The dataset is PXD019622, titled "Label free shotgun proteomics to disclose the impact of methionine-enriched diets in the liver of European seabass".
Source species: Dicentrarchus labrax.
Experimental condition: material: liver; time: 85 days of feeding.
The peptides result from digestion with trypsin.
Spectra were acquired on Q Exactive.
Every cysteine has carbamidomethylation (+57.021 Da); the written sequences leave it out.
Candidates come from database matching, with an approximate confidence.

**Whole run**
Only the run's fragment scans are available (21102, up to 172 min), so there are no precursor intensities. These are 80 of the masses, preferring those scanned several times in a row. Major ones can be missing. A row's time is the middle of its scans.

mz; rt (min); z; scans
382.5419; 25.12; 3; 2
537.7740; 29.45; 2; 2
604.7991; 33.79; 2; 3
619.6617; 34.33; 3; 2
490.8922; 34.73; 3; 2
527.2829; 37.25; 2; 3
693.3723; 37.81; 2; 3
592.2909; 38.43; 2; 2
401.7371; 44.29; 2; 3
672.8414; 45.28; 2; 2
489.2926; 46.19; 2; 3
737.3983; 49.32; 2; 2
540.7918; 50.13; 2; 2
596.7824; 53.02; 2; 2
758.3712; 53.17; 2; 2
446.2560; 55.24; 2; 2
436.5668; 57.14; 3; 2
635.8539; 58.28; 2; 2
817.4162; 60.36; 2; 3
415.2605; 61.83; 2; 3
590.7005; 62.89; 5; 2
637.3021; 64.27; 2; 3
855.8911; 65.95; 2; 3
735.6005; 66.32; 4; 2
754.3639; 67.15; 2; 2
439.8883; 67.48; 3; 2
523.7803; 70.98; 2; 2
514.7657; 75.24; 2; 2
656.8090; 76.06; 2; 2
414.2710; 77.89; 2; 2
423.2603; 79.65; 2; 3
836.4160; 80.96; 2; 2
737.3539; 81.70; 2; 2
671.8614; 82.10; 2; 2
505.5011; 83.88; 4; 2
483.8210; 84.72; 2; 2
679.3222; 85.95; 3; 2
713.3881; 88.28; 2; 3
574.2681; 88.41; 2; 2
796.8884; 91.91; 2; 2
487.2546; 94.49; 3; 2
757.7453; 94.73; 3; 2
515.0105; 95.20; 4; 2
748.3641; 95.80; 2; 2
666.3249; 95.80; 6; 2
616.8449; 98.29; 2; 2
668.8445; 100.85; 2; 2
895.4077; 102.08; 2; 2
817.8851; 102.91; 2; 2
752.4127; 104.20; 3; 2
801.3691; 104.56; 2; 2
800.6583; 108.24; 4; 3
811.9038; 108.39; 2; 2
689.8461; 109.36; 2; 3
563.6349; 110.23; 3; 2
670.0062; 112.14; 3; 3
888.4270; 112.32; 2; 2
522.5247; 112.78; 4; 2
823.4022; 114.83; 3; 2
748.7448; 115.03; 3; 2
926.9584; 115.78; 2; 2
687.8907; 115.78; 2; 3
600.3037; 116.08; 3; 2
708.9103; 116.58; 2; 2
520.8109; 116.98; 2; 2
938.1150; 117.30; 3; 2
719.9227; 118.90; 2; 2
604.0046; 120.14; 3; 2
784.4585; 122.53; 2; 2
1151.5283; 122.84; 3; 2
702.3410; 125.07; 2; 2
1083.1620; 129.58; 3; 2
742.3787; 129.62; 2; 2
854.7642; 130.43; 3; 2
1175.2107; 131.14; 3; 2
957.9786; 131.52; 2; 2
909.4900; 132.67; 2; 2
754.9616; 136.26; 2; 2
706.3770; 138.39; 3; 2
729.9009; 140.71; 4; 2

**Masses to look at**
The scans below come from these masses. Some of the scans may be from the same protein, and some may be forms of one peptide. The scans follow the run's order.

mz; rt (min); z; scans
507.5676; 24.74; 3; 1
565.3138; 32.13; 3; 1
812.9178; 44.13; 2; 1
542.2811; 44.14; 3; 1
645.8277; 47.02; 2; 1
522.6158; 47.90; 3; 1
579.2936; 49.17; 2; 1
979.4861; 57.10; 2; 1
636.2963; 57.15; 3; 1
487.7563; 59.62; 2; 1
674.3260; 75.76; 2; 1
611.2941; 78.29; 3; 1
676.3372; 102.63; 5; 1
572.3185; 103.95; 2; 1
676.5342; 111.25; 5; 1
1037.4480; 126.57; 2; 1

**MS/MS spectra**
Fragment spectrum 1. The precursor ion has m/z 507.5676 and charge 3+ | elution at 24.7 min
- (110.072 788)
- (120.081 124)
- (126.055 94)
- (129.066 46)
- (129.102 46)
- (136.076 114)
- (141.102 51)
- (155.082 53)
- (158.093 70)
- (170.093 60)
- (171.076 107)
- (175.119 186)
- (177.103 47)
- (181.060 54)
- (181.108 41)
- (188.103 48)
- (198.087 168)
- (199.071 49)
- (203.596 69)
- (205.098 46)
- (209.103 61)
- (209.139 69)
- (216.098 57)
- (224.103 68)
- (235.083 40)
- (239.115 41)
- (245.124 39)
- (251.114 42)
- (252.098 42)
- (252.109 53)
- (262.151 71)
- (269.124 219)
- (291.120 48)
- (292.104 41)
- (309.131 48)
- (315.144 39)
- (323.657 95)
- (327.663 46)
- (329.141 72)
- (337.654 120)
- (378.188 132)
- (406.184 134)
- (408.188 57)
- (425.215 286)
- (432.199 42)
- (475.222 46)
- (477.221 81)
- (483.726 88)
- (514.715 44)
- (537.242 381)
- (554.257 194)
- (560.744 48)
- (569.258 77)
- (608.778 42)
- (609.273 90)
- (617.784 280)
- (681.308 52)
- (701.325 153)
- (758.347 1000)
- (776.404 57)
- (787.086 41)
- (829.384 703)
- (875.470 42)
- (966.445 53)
Peptide matches:
1. QSAPGNHAGFEYSR | 99%
From: Cystathionine gamma-lyase (cth, A0A8P4GIV2)
Assigned peaks: 110.07 is imm. H | 120.08 is imm. F | 129.07 is internal AG | 136.08 is imm. Y | 155.08 is internal PG | 158.09 is y1-17 | 175.12 is y1 | 177.10 is internal GF-28 | 181.11 is internal HA-28 | 188.10 is a2 | 198.09 is b2-18 | 199.07 is b2-17 | 205.10 is internal GF | 209.10 is internal HA | 216.10 is b2 | 245.12 is y2-17 | 252.11 is internal NH | 262.15 is y2 | 269.12 is b3-18 | 309.13 is internal GNH | 337.65 is b7-18^2 | 406.18 is internal PGNH | 408.19 is y3-17 | 425.22 is y3 | 475.22 is b10-18^2 | 477.22 is internal PGNHA | 483.73 is y8^2 | 537.24 is b6-18 | 554.26 is y4 | 560.74 is y10-17^2 | 569.26 is y10^2 | 608.78 is y11-18^2 | 609.27 is y11-17^2 | 617.78 is y11^2 | 701.33 is y5 | 758.35 is y6 | 829.38 is y7 | 966.45 is y8

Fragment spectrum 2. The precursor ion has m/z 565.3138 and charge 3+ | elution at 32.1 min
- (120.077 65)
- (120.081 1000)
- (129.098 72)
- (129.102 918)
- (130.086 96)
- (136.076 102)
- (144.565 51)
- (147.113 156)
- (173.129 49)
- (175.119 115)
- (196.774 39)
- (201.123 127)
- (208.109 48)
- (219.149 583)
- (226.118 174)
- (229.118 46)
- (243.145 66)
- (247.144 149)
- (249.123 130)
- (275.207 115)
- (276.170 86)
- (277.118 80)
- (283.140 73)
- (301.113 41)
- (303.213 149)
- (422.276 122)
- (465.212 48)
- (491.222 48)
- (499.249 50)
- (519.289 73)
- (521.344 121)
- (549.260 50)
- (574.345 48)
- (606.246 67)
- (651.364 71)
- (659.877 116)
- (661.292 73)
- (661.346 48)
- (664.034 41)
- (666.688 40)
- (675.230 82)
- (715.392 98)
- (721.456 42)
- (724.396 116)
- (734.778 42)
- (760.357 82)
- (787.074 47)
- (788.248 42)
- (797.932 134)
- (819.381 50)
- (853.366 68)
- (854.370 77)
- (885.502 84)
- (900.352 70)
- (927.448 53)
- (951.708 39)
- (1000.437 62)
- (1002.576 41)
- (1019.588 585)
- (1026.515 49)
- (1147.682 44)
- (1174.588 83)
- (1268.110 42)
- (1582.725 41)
Peptide matches:
1. VFEGNKPSNSIVFKK | 99%
From: Glucose-6-phosphate isomerase (gpia, A0A8C4GXS2)
Assigned peaks: 120.08 is imm. F | 129.10 is y1-18 | 130.09 is y1-17 | 147.11 is y1 | 173.13 is internal SI-28 | 201.12 is internal SI | 219.15 is a2 | 243.15 is internal NK | 247.14 is b2 | 249.12 is internal FE-28 | 275.21 is y2 | 276.17 is internal FK | 277.12 is internal FE | 301.11 is internal EGN | 422.28 is y3 | 499.25 is internal PSNSI | 521.34 is y4 | 574.35 is y10^2 | 651.36 is y12-17^2 | 659.88 is y12^2 | 715.39 is y13-18^2 | 721.46 is y6 | 724.40 is y13^2 | 797.93 is y14^2 | 1019.59 is y9 | 1147.68 is y10

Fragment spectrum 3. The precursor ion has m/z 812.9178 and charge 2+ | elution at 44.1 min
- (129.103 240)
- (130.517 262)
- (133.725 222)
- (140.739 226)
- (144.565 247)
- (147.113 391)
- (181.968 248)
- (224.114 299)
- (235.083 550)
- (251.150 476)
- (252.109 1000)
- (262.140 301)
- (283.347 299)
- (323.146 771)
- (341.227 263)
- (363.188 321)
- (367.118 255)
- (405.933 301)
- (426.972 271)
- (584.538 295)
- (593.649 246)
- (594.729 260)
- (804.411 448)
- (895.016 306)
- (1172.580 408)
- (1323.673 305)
Peptide matches:
1. NHALQEQVTQLTDK | 90%
From: Early endosome antigen 1 (eea1, A0A8C4NWS6)
Assigned peaks: 129.10 is y1-18 | 147.11 is y1 | 224.11 is a2 | 235.08 is b2-17 | 252.11 is b2 | 262.14 is y2 | 323.15 is b3 | 363.19 is y3 | 804.41 is precursor-17^2 | 1172.58 is y10-17

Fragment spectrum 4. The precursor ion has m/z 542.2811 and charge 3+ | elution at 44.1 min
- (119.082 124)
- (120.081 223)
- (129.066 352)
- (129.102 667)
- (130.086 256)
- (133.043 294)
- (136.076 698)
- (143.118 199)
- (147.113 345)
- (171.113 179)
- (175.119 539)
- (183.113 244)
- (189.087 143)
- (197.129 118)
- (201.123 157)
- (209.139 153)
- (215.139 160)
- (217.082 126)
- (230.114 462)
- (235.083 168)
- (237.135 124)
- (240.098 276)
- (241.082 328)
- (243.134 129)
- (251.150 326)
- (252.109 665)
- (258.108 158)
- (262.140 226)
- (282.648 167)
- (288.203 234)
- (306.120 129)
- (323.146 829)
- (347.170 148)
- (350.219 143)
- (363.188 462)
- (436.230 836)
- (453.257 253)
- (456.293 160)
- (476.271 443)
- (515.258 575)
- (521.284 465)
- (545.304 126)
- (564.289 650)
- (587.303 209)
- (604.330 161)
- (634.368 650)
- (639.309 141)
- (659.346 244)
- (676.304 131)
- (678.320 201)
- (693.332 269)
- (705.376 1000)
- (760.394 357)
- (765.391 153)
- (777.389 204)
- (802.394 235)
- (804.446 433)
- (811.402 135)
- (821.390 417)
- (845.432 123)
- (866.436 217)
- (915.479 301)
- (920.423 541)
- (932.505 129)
The same neutral mass as scan 3, in a different charge state and at about the same time. The peaks in common include scan 3's b2, b3, y1, y2 and y3.
Peptide matches:
1. NHALQEQVTQLTDK | 99%
From: Early endosome antigen 1 (eea1, A0A8C4NWS6)
Assigned peaks: 129.10 is y1-18 | 130.09 is y1-17 | 147.11 is y1 | 183.11 is internal VT-18 | 189.09 is internal TD-28 | 197.13 is internal LT-18 | 201.12 is internal VT | 215.14 is internal LT | 217.08 is internal TD | 230.11 is internal TQ | 235.08 is b2-17 | 240.10 is internal QE-18 | 252.11 is b2 | 258.11 is internal QE | 262.14 is y2 | 282.65 is b5^2 | 306.12 is b3-17 | 323.15 is b3 | 347.17 is b6^2 | 363.19 is y3 | 436.23 is b4 | 476.27 is y4 | 564.29 is b5 | 587.30 is y5-17 | 604.33 is y5 | 676.30 is b6-17 | 693.33 is b6 | 705.38 is y6 | 804.45 is y7 | 821.39 is b7 | 915.48 is y8-17 | 932.51 is y8

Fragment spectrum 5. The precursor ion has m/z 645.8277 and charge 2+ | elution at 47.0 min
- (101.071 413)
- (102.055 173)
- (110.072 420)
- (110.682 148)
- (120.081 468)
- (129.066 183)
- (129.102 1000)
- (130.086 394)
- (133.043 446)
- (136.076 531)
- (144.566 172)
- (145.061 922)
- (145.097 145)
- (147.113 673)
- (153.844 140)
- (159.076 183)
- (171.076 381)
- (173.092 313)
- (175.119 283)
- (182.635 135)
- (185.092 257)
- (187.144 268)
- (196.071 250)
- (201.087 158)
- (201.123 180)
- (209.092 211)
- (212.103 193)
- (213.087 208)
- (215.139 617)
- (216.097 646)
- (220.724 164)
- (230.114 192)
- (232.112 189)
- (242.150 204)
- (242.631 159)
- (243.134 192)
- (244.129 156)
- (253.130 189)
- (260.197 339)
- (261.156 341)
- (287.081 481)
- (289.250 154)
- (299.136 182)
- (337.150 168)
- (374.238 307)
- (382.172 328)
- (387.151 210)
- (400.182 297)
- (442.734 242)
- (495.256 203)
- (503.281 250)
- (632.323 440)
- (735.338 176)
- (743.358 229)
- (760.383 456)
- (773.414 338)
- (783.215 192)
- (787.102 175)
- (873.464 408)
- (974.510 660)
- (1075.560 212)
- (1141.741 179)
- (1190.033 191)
Peptide matches:
1. SGATTLQEELNK | 99%
From: Early endosome antigen 1 (eea1, A0A8C4NWS6)
Assigned peaks: 101.07 is imm. Q | 102.06 is imm. E | 129.10 is y1-18 | 130.09 is y1-17 | 145.06 is b2 | 147.11 is y1 | 212.10 is internal GAT-18 | 216.10 is b3 | 230.11 is internal GAT | 244.13 is y2-17 | 261.16 is y2 | 299.14 is b4-18 | 374.24 is y3 | 387.15 is internal QEE | 400.18 is b5-18 | 503.28 is y4 | 632.32 is y5 | 743.36 is y6-17 | 760.38 is y6 | 873.46 is y7 | 974.51 is y8 | 1075.56 is y9

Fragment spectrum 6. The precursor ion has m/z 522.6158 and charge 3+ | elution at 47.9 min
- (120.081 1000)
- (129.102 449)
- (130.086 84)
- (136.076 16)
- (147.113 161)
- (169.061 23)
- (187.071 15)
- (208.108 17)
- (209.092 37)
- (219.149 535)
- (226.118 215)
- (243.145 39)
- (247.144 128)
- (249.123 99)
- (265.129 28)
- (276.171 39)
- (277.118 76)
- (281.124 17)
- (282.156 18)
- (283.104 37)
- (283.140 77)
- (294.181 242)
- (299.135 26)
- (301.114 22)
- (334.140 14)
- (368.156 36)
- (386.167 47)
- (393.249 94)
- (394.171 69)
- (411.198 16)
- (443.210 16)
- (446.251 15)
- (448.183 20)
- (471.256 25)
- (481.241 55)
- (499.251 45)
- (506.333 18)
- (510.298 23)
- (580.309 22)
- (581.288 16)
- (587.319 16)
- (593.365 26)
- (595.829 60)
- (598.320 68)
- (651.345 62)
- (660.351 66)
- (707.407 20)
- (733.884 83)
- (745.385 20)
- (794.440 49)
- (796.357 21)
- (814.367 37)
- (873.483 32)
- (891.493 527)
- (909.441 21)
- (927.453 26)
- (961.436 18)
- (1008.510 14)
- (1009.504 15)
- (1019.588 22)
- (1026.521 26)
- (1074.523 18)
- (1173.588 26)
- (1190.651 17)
Relative to scan 2, the neutral mass is about 128.09 Da lighter. The peaks in common include scan 2's b2 and y1. Shifted by that mass: scan 2's y3 to 294.18 (y2 here), y4 to 393.25 (y3 here), y6 to 593.37 (y5 here), y9 to 891.49 (y8 here), y10 to 1019.59 (y9 here).
Peptide matches:
1. VFEGNKPSNSIVFK | 99%
From: Glucose-6-phosphate isomerase (gpia, A0A8C4GXS2)
Assigned peaks: 120.08 is imm. F | 129.10 is y1-18 | 130.09 is y1-17 | 147.11 is y1 | 169.06 is internal EG-18 | 187.07 is internal EG | 219.15 is a2 | 243.15 is internal NK | 247.14 is b2 | 249.12 is internal FE-28 | 276.17 is y2-18 | 277.12 is internal FE | 281.12 is internal PSN-18 | 283.10 is internal EGN-18 | 294.18 is y2 | 299.14 is internal PSN | 301.11 is internal EGN | 334.14 is internal FEG | 386.17 is internal PSNS | 393.25 is y3 | 446.25 is y8^2 | 448.18 is internal FEGN | 499.25 is internal PSNSI | 506.33 is y4 | 510.30 is y9^2 | 587.32 is y11-17^2 | 593.37 is y5 | 595.83 is y11^2 | 598.32 is internal PSNSIV | 651.35 is y12-18^2 | 660.35 is y12^2 | 707.41 is y6 | 733.88 is y13^2 | 794.44 is y7 | 873.48 is y8-18 | 891.49 is y8 | 1019.59 is y9 | 1173.59 is b11 | 1190.65 is y11

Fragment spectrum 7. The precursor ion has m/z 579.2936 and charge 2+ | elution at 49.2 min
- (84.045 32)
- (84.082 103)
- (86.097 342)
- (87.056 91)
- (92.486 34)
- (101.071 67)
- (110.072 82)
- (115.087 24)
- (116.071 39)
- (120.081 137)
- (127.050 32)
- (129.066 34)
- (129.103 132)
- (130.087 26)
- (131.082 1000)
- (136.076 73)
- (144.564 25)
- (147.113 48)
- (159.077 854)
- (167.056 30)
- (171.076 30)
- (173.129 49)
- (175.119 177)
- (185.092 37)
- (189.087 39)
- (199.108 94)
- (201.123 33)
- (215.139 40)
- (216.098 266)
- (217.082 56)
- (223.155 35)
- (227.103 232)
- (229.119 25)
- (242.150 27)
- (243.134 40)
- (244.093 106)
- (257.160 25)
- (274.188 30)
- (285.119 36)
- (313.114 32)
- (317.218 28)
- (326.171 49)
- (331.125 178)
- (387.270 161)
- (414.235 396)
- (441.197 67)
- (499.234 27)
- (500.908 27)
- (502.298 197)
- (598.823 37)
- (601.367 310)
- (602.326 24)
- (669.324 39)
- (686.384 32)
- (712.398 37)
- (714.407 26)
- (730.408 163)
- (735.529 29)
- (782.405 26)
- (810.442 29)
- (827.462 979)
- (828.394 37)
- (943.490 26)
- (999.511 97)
Peptide matches:
1. SAGDPEVDIVR | 99%
From: Lysosome membrane protein 2 (scarb2a, A0A8C4DEG6)
Assigned peaks: 84.05 is imm. E-18 | 86.10 is imm. L/I | 101.07 is internal AG-28 | 129.07 is internal AG | 131.08 is a2 | 159.08 is b2 | 175.12 is y1 | 199.11 is internal PE-28 | 201.12 is internal EV-28 | 216.10 is b3 | 227.10 is internal PE | 229.12 is internal EV | 244.09 is internal AGD | 257.16 is y2-17 | 274.19 is y2 | 313.11 is b4-18 | 326.17 is internal PEV | 331.13 is b4 | 387.27 is y3 | 414.24 is y7^2 | 441.20 is internal DPEV | 502.30 is y4 | 601.37 is y5 | 712.40 is y6-18 | 730.41 is y6 | 810.44 is y7-17 | 827.46 is y7 | 999.51 is y9

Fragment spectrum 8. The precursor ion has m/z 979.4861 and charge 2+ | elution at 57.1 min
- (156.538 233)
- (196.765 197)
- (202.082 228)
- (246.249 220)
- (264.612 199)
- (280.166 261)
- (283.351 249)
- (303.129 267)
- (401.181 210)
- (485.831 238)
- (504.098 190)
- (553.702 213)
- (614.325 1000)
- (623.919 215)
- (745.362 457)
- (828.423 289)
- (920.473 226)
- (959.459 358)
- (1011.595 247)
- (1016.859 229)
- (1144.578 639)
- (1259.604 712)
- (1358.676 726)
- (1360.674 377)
Peptide matches:
1. SNTPTVVDGKDVMPEVNR | 90%
From: Glucose-6-phosphate isomerase (gpia, A0A8C4GXS2)
Assigned peaks: 202.08 is b2 | 303.13 is b3 | 614.33 is y5 | 745.36 is y6 | 828.42 is y15^2 | 959.46 is y8 | 1144.58 is y10 | 1259.60 is y11 | 1358.68 is y12

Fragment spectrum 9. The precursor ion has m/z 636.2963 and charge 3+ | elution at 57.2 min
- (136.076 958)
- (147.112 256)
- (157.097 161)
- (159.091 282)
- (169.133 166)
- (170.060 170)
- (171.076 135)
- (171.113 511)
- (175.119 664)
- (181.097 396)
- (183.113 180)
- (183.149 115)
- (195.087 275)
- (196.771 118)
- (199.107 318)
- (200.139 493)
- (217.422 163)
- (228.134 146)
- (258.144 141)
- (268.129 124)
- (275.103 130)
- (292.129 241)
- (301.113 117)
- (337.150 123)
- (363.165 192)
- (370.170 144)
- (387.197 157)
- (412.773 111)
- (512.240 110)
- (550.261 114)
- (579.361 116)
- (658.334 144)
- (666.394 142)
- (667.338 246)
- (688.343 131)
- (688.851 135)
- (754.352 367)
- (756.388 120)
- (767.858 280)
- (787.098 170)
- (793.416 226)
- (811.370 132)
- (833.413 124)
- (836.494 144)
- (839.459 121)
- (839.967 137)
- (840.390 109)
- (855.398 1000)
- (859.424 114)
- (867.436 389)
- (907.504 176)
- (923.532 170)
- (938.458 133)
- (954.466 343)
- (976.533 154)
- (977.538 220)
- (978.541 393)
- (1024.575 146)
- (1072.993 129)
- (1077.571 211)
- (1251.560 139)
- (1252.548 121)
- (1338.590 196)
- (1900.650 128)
Peptide matches:
1. TPSSPVSCHVTGFYPDR | 99%
From: MHC class I antigen (K9J904)
Assigned peaks: 136.08 is imm. Y | 171.11 is a2 | 175.12 is y1 | 181.10 is b2-18 | 199.11 is b2 | 258.14 is a3 | 268.13 is b3-18 | 370.17 is y3-17 | 387.20 is y3 | 550.26 is y4 | 754.35 is y6 | 767.86 is y13^2 | 811.37 is y14^2 | 855.40 is y7 | 954.47 is y8 | 1251.56 is y10 | 1338.59 is y11

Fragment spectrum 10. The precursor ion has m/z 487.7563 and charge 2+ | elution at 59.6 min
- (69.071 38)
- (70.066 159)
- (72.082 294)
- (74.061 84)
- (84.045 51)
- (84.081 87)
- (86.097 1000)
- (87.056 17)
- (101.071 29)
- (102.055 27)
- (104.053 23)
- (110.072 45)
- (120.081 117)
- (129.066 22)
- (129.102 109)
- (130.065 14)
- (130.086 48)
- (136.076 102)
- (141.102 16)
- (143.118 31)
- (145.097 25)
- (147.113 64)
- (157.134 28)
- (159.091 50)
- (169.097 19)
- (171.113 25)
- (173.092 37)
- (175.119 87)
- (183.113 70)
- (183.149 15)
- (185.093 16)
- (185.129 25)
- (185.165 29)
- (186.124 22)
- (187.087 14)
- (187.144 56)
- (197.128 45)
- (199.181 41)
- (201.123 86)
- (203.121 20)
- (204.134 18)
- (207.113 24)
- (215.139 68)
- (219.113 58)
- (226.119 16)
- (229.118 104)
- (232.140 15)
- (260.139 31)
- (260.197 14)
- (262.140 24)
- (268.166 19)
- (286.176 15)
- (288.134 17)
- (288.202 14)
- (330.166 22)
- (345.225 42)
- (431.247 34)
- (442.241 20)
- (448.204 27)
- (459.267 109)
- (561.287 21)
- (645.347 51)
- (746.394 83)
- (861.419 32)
Peptide matches:
1. IDTWNGLR | 99%
From: Lysosome membrane protein 2 (scarb2a, A0A8C4DEG6)
Assigned peaks: 74.06 is imm. T | 86.10 is imm. L/I | 87.06 is imm. N | 143.12 is internal GL-28 | 159.09 is imm. W | 171.11 is internal GL | 175.12 is y1 | 201.12 is a2 | 229.12 is b2 | 260.14 is internal TW-28 | 288.13 is internal TW | 288.20 is y2 | 330.17 is b3 | 345.23 is y3 | 442.24 is y4-17 | 459.27 is y4 | 645.35 is y5 | 746.39 is y6 | 861.42 is y7

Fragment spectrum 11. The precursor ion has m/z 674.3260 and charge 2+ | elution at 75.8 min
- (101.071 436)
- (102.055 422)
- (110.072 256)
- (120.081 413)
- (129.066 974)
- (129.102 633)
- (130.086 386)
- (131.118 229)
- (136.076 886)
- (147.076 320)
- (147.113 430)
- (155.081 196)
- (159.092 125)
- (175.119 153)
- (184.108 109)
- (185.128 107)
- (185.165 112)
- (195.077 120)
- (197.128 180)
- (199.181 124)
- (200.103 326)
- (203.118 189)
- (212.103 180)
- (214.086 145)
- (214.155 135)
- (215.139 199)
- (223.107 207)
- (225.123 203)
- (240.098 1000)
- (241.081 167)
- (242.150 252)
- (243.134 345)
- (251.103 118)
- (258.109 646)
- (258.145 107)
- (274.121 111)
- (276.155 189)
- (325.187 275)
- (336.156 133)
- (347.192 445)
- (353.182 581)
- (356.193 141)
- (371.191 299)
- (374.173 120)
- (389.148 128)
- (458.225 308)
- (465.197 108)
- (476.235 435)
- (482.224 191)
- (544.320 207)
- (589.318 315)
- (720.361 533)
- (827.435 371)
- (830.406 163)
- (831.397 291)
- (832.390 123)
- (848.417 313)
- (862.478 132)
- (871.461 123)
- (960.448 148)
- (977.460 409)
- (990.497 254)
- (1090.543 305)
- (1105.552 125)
Peptide matches:
1. EQLEQMIEAEK | 99%
From: Early endosome antigen 1 (eea1, A0A8C4NWS6)
Assigned peaks: 101.07 is imm. Q | 102.06 is a1 | 129.10 is y1-18 | 130.09 is y1-17 | 147.11 is y1 | 214.16 is internal QL-28 | 215.14 is internal LE-28 | 225.12 is internal LE-18 | 240.10 is b2-18 | 241.08 is b2-17 | 242.15 is internal QL | 243.13 is internal LE | 258.11 is b2 | 258.15 is y2-18 | 276.16 is y2 | 347.19 is y3 | 353.18 is b3-18 | 371.19 is b3 | 374.17 is internal MIE | 389.15 is internal EQM | 458.23 is y4-18 | 476.24 is y4 | 482.22 is b4-18 | 589.32 is y5 | 720.36 is y6 | 830.41 is y7-18 | 831.40 is y7-17 | 848.42 is y7 | 977.46 is y8 | 1090.54 is y9

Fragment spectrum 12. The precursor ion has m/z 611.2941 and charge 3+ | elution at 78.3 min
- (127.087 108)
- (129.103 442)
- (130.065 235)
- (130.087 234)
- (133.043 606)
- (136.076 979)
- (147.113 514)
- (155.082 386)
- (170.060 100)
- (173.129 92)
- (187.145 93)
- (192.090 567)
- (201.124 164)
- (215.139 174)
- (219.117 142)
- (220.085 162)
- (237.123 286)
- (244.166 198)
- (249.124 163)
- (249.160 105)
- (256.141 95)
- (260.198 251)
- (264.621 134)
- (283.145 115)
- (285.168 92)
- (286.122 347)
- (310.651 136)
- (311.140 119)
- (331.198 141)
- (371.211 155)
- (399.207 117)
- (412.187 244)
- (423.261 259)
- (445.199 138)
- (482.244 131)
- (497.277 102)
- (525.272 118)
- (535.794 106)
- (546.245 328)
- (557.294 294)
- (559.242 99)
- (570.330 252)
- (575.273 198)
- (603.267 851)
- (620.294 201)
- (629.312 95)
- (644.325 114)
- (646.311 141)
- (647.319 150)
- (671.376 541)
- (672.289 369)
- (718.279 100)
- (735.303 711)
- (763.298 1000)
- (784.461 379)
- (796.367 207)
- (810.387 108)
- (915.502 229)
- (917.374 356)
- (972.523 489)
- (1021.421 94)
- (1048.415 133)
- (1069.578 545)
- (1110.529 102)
Peptide matches:
1. RQCTGCPGMITFYIK | 99%
From: Cystathionine gamma-lyase (cth, A0A8P4GIV2)
Assigned peaks: 127.09 is internal PG-28 | 129.10 is y1-18 | 130.09 is y1-17 | 133.04 is imm. C(cam) | 136.08 is imm. Y | 147.11 is y1 | 155.08 is internal PG | 187.15 is internal IT-28 | 215.14 is internal IT | 249.12 is internal TF | 260.20 is y2 | 264.62 is b4-18^2 | 283.15 is internal FY-28 | 285.17 is b2 | 286.12 is internal PGM | 311.14 is internal FY | 399.21 is internal PGMI | 412.19 is internal TFY | 423.26 is y3 | 445.20 is b3 | 525.27 is internal ITFY | 546.25 is b4 | 570.33 is y4 | 575.27 is a5 | 603.27 is b5 | 647.32 is internal PGMITF | 671.38 is y5 | 735.30 is a6 | 763.30 is b6 | 784.46 is y6 | 915.50 is y7 | 917.37 is b8 | 972.52 is y8 | 1048.42 is b9 | 1069.58 is y9

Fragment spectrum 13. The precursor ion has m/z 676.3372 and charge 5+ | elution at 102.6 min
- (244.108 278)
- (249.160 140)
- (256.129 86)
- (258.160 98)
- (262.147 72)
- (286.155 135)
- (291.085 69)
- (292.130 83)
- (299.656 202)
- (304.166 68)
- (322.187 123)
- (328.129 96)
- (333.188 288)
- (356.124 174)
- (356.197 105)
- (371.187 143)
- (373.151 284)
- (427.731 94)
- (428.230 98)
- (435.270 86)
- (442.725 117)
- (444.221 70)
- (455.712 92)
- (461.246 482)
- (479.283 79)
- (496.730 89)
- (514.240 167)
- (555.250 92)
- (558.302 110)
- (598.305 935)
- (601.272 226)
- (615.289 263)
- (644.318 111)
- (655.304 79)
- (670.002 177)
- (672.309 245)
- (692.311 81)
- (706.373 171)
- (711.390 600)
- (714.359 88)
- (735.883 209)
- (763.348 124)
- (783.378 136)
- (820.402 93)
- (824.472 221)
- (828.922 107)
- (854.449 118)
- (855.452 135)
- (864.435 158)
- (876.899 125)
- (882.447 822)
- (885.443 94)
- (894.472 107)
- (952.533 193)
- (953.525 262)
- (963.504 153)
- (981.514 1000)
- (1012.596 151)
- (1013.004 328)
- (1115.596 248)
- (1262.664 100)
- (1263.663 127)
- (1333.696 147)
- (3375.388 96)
Peptide matches:
1. VNYHTGPIVWGEPGTNGQHAFYQLIHQGTR | 99%
From: Glucose-6-phosphate isomerase (gpia, A0A8C4GXS2)
Assigned peaks: 244.11 is internal WG | 256.13 is internal TGP | 258.16 is internal VW-28 | 286.16 is internal VW | 292.13 is internal YQ | 299.66 is y5^2 | 333.19 is y3 | 356.20 is y6^2 | 373.15 is internal WGE | 444.22 is y4-17 | 461.25 is y4 | 514.24 is b4 | 555.25 is internal PGTNGQ | 558.30 is y9^2 | 598.31 is y5 | 615.29 is b5 | 644.32 is a6 | 672.31 is b6 | 711.39 is y6 | 735.88 is y12^2 | 824.47 is y7 | 854.45 is a8 | 864.44 is b8-18 | 882.45 is b8 | 885.44 is y15^2 | 952.53 is y8 | 953.53 is a9 | 963.50 is b9-18 | 981.51 is b9 | 1013.00 is y18^2 | 1115.60 is y9 | 1262.66 is y10 | 1263.66 is y10 iso1 | 1333.70 is y11

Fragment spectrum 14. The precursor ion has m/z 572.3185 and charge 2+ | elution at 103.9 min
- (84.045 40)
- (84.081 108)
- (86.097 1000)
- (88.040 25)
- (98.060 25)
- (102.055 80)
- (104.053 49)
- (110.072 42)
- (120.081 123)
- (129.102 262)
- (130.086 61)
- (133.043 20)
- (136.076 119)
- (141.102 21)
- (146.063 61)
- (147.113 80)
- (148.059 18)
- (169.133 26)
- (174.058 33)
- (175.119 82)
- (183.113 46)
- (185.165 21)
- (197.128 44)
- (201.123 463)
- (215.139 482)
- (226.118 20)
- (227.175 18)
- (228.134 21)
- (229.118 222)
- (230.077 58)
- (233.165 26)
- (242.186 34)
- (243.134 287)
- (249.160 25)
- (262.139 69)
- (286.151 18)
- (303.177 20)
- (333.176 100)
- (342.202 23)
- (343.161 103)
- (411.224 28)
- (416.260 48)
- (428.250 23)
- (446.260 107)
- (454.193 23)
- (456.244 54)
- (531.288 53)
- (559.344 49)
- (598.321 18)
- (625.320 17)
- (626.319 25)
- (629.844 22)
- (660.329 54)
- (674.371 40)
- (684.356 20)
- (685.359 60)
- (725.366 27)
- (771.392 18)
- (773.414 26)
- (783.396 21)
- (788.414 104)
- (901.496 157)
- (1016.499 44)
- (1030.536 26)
Peptide matches:
1. LELNDLLADK | 99%
From: Stearoyl-CoA desaturase (SCD, E6ZHJ3)
Assigned peaks: 84.05 is imm. E-18 | 84.08 is imm. K-17 | 86.10 is imm. L/I | 88.04 is imm. D | 102.06 is imm. E | 129.10 is y1-18 | 130.09 is y1-17 | 147.11 is y1 | 201.12 is internal DL-28 | 215.14 is a2 | 227.18 is internal LL | 228.13 is internal LN | 229.12 is internal DL | 230.08 is internal ND | 243.13 is b2 | 262.14 is y2 | 333.18 is y3 | 342.20 is internal DLL | 343.16 is internal LND | 428.25 is y4-18 | 446.26 is y4 | 456.24 is internal LNDL | 559.34 is y5 | 674.37 is y6 | 771.39 is y7-17 | 788.41 is y7 | 901.50 is y8 | 1030.54 is y9

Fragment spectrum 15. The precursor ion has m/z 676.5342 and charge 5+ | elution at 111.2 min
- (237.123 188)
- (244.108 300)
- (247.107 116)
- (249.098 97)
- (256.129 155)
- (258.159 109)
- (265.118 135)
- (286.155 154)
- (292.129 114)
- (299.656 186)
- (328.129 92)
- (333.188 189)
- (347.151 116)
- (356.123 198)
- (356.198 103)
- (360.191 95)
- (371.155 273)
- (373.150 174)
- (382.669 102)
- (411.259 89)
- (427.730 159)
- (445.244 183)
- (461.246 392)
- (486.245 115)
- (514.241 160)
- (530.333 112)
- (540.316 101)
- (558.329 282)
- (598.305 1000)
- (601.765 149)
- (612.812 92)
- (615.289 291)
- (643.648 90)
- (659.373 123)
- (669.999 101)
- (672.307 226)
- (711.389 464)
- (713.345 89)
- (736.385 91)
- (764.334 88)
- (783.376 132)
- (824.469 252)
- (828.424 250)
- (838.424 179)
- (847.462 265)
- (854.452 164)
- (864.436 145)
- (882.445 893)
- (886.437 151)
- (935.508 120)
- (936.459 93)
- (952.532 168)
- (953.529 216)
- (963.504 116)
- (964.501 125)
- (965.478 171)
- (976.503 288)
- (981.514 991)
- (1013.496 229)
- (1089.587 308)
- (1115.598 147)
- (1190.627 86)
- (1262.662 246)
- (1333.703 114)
Compared with scan 13, the neutral mass is about 0.99 Da heavier. Recurring here: that scan's y5^2, y6, y6^2, y7, y8, y9, y10 and y11. Moved by the same mass, divided by the ion's charge: that scan's y18^2 to 1013.50.
Peptide matches:
1. VNYHTGPIVWGEPGTN(+0.98)GQHAFYQLIHQGTR | 95%
From: Glucose-6-phosphate isomerase (gpia, A0A8C4GXS2)
Assigned peaks: 244.11 is internal WG | 256.13 is internal TGP | 258.16 is y2-18 | 286.16 is internal VW | 292.13 is internal YQ | 299.66 is y5^2 | 333.19 is y3 | 356.20 is y6^2 | 371.16 is internal PGTN(+0.98) | 373.15 is internal WGE | 461.25 is y4 | 486.25 is a4 | 514.24 is b4 | 598.31 is y5 | 612.81 is b11^2 | 615.29 is b5 | 643.65 is y17^3 | 672.31 is b6 | 711.39 is y6 | 824.47 is y7 | 828.42 is y14^2 | 854.45 is a8 | 864.44 is b8-18 | 882.45 is b8 | 935.51 is y8-17 | 936.46 is y16^2 | 952.53 is y8 | 963.50 is b9-18 | 964.50 is b9-18 iso1 | 981.51 is b9 | 1013.50 is y18^2 | 1115.60 is y9 | 1262.66 is y10 | 1333.70 is y11

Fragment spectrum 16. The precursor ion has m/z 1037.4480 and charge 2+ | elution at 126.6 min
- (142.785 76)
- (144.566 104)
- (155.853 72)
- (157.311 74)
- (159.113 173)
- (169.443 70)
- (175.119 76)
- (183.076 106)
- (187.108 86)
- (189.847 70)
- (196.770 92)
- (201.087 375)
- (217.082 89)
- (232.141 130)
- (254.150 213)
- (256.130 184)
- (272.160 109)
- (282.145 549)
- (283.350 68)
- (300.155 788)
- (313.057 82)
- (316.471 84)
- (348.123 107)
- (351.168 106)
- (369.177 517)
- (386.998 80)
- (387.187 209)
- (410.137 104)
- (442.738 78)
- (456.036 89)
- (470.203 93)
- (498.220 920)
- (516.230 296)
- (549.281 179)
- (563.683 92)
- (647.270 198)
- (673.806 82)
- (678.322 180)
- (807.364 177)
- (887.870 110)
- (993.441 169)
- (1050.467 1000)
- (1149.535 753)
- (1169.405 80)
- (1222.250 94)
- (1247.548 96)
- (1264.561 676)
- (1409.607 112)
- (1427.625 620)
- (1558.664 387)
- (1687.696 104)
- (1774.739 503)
Peptide matches:
1. (+42.01)-ASVSEMYDVGWEEMRDK | 99%
From: ER membrane protein complex subunit 2 (A0A8P4K3Q7)
Assigned peaks: 159.11 is internal SV-28 | 183.08 is b2-18 | 187.11 is internal SV | 201.09 is b2 | 217.08 is internal SE | 272.16 is a3 | 282.15 is b3-18 | 300.16 is b3 | 348.12 is internal SEM | 369.18 is b4-18 | 387.19 is b4 | 410.14 is internal MYD | 498.22 is b5-18 | 516.23 is b5 | 549.28 is y4 | 647.27 is b6 | 678.32 is y5 | 807.36 is y6 | 887.87 is y14^2 | 993.44 is y7 | 1050.47 is y8 | 1149.54 is y9 | 1264.56 is y10 | 1409.61 is y11-18 | 1427.63 is y11 | 1558.66 is y12 | 1687.70 is y13 | 1774.74 is y14

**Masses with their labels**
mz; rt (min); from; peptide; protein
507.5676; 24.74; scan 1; QSAPGNHAGFEYSR; cth
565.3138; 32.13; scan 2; VFEGNKPSNSIVFKK; gpia
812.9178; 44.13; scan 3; NHALQEQVTQLTDK; eea1
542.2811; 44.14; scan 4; NHALQEQVTQLTDK; eea1
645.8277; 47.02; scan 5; SGATTLQEELNK; eea1
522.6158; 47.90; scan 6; VFEGNKPSNSIVFK; gpia
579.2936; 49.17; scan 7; SAGDPEVDIVR; scarb2a
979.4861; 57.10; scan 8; SNTPTVVDGKDVMPEVNR; gpia
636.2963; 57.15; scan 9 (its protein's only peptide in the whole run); TPSSPVSCHVTGFYPDR; MHC class I antigen (K9J904) (rests on one peptide)
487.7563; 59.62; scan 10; IDTWNGLR; scarb2a
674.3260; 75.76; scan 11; EQLEQMIEAEK; eea1
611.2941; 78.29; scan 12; RQCTGCPGMITFYIK; cth
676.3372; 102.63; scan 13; VNYHTGPIVWGEPGTNGQHAFYQLIHQGTR; gpia
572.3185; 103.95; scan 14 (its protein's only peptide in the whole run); LELNDLLADK; SCD (rests on one peptide)
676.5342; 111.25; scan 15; VNYHTGPIVWGEPGTN(+0.98)GQHAFYQLIHQGTR; gpia
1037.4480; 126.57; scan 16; (+42.01)-ASVSEMYDVGWEEMRDK; ER membrane protein complex subunit 2 (A0A8P4K3Q7)

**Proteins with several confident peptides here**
- Scans 1 and 12: 2 peptides of Cystathionine gamma-lyase (cth, A0A8P4GIV2). These scans cover residues 55-68 and 312-326 of its 409 residues.
- Scans 2, 6, 8, 13 and 15: 4 peptides of Glucose-6-phosphate isomerase (gpia, A0A8C4GXS2). These scans cover residues 106-123, 370-399 and 466-480 of its 553 residues.
- Scans 3, 4, 5 and 11: 3 peptides of Early endosome antigen 1 (eea1, A0A8C4NWS6). These scans cover residues 559-572, 768-779 and 906-916 of its 1400 residues.
- Scans 7 and 10: 2 peptides of Lysosome membrane protein 2 (scarb2a, A0A8C4DEG6). These scans cover residues 126-136 and 232-239 of its 530 residues.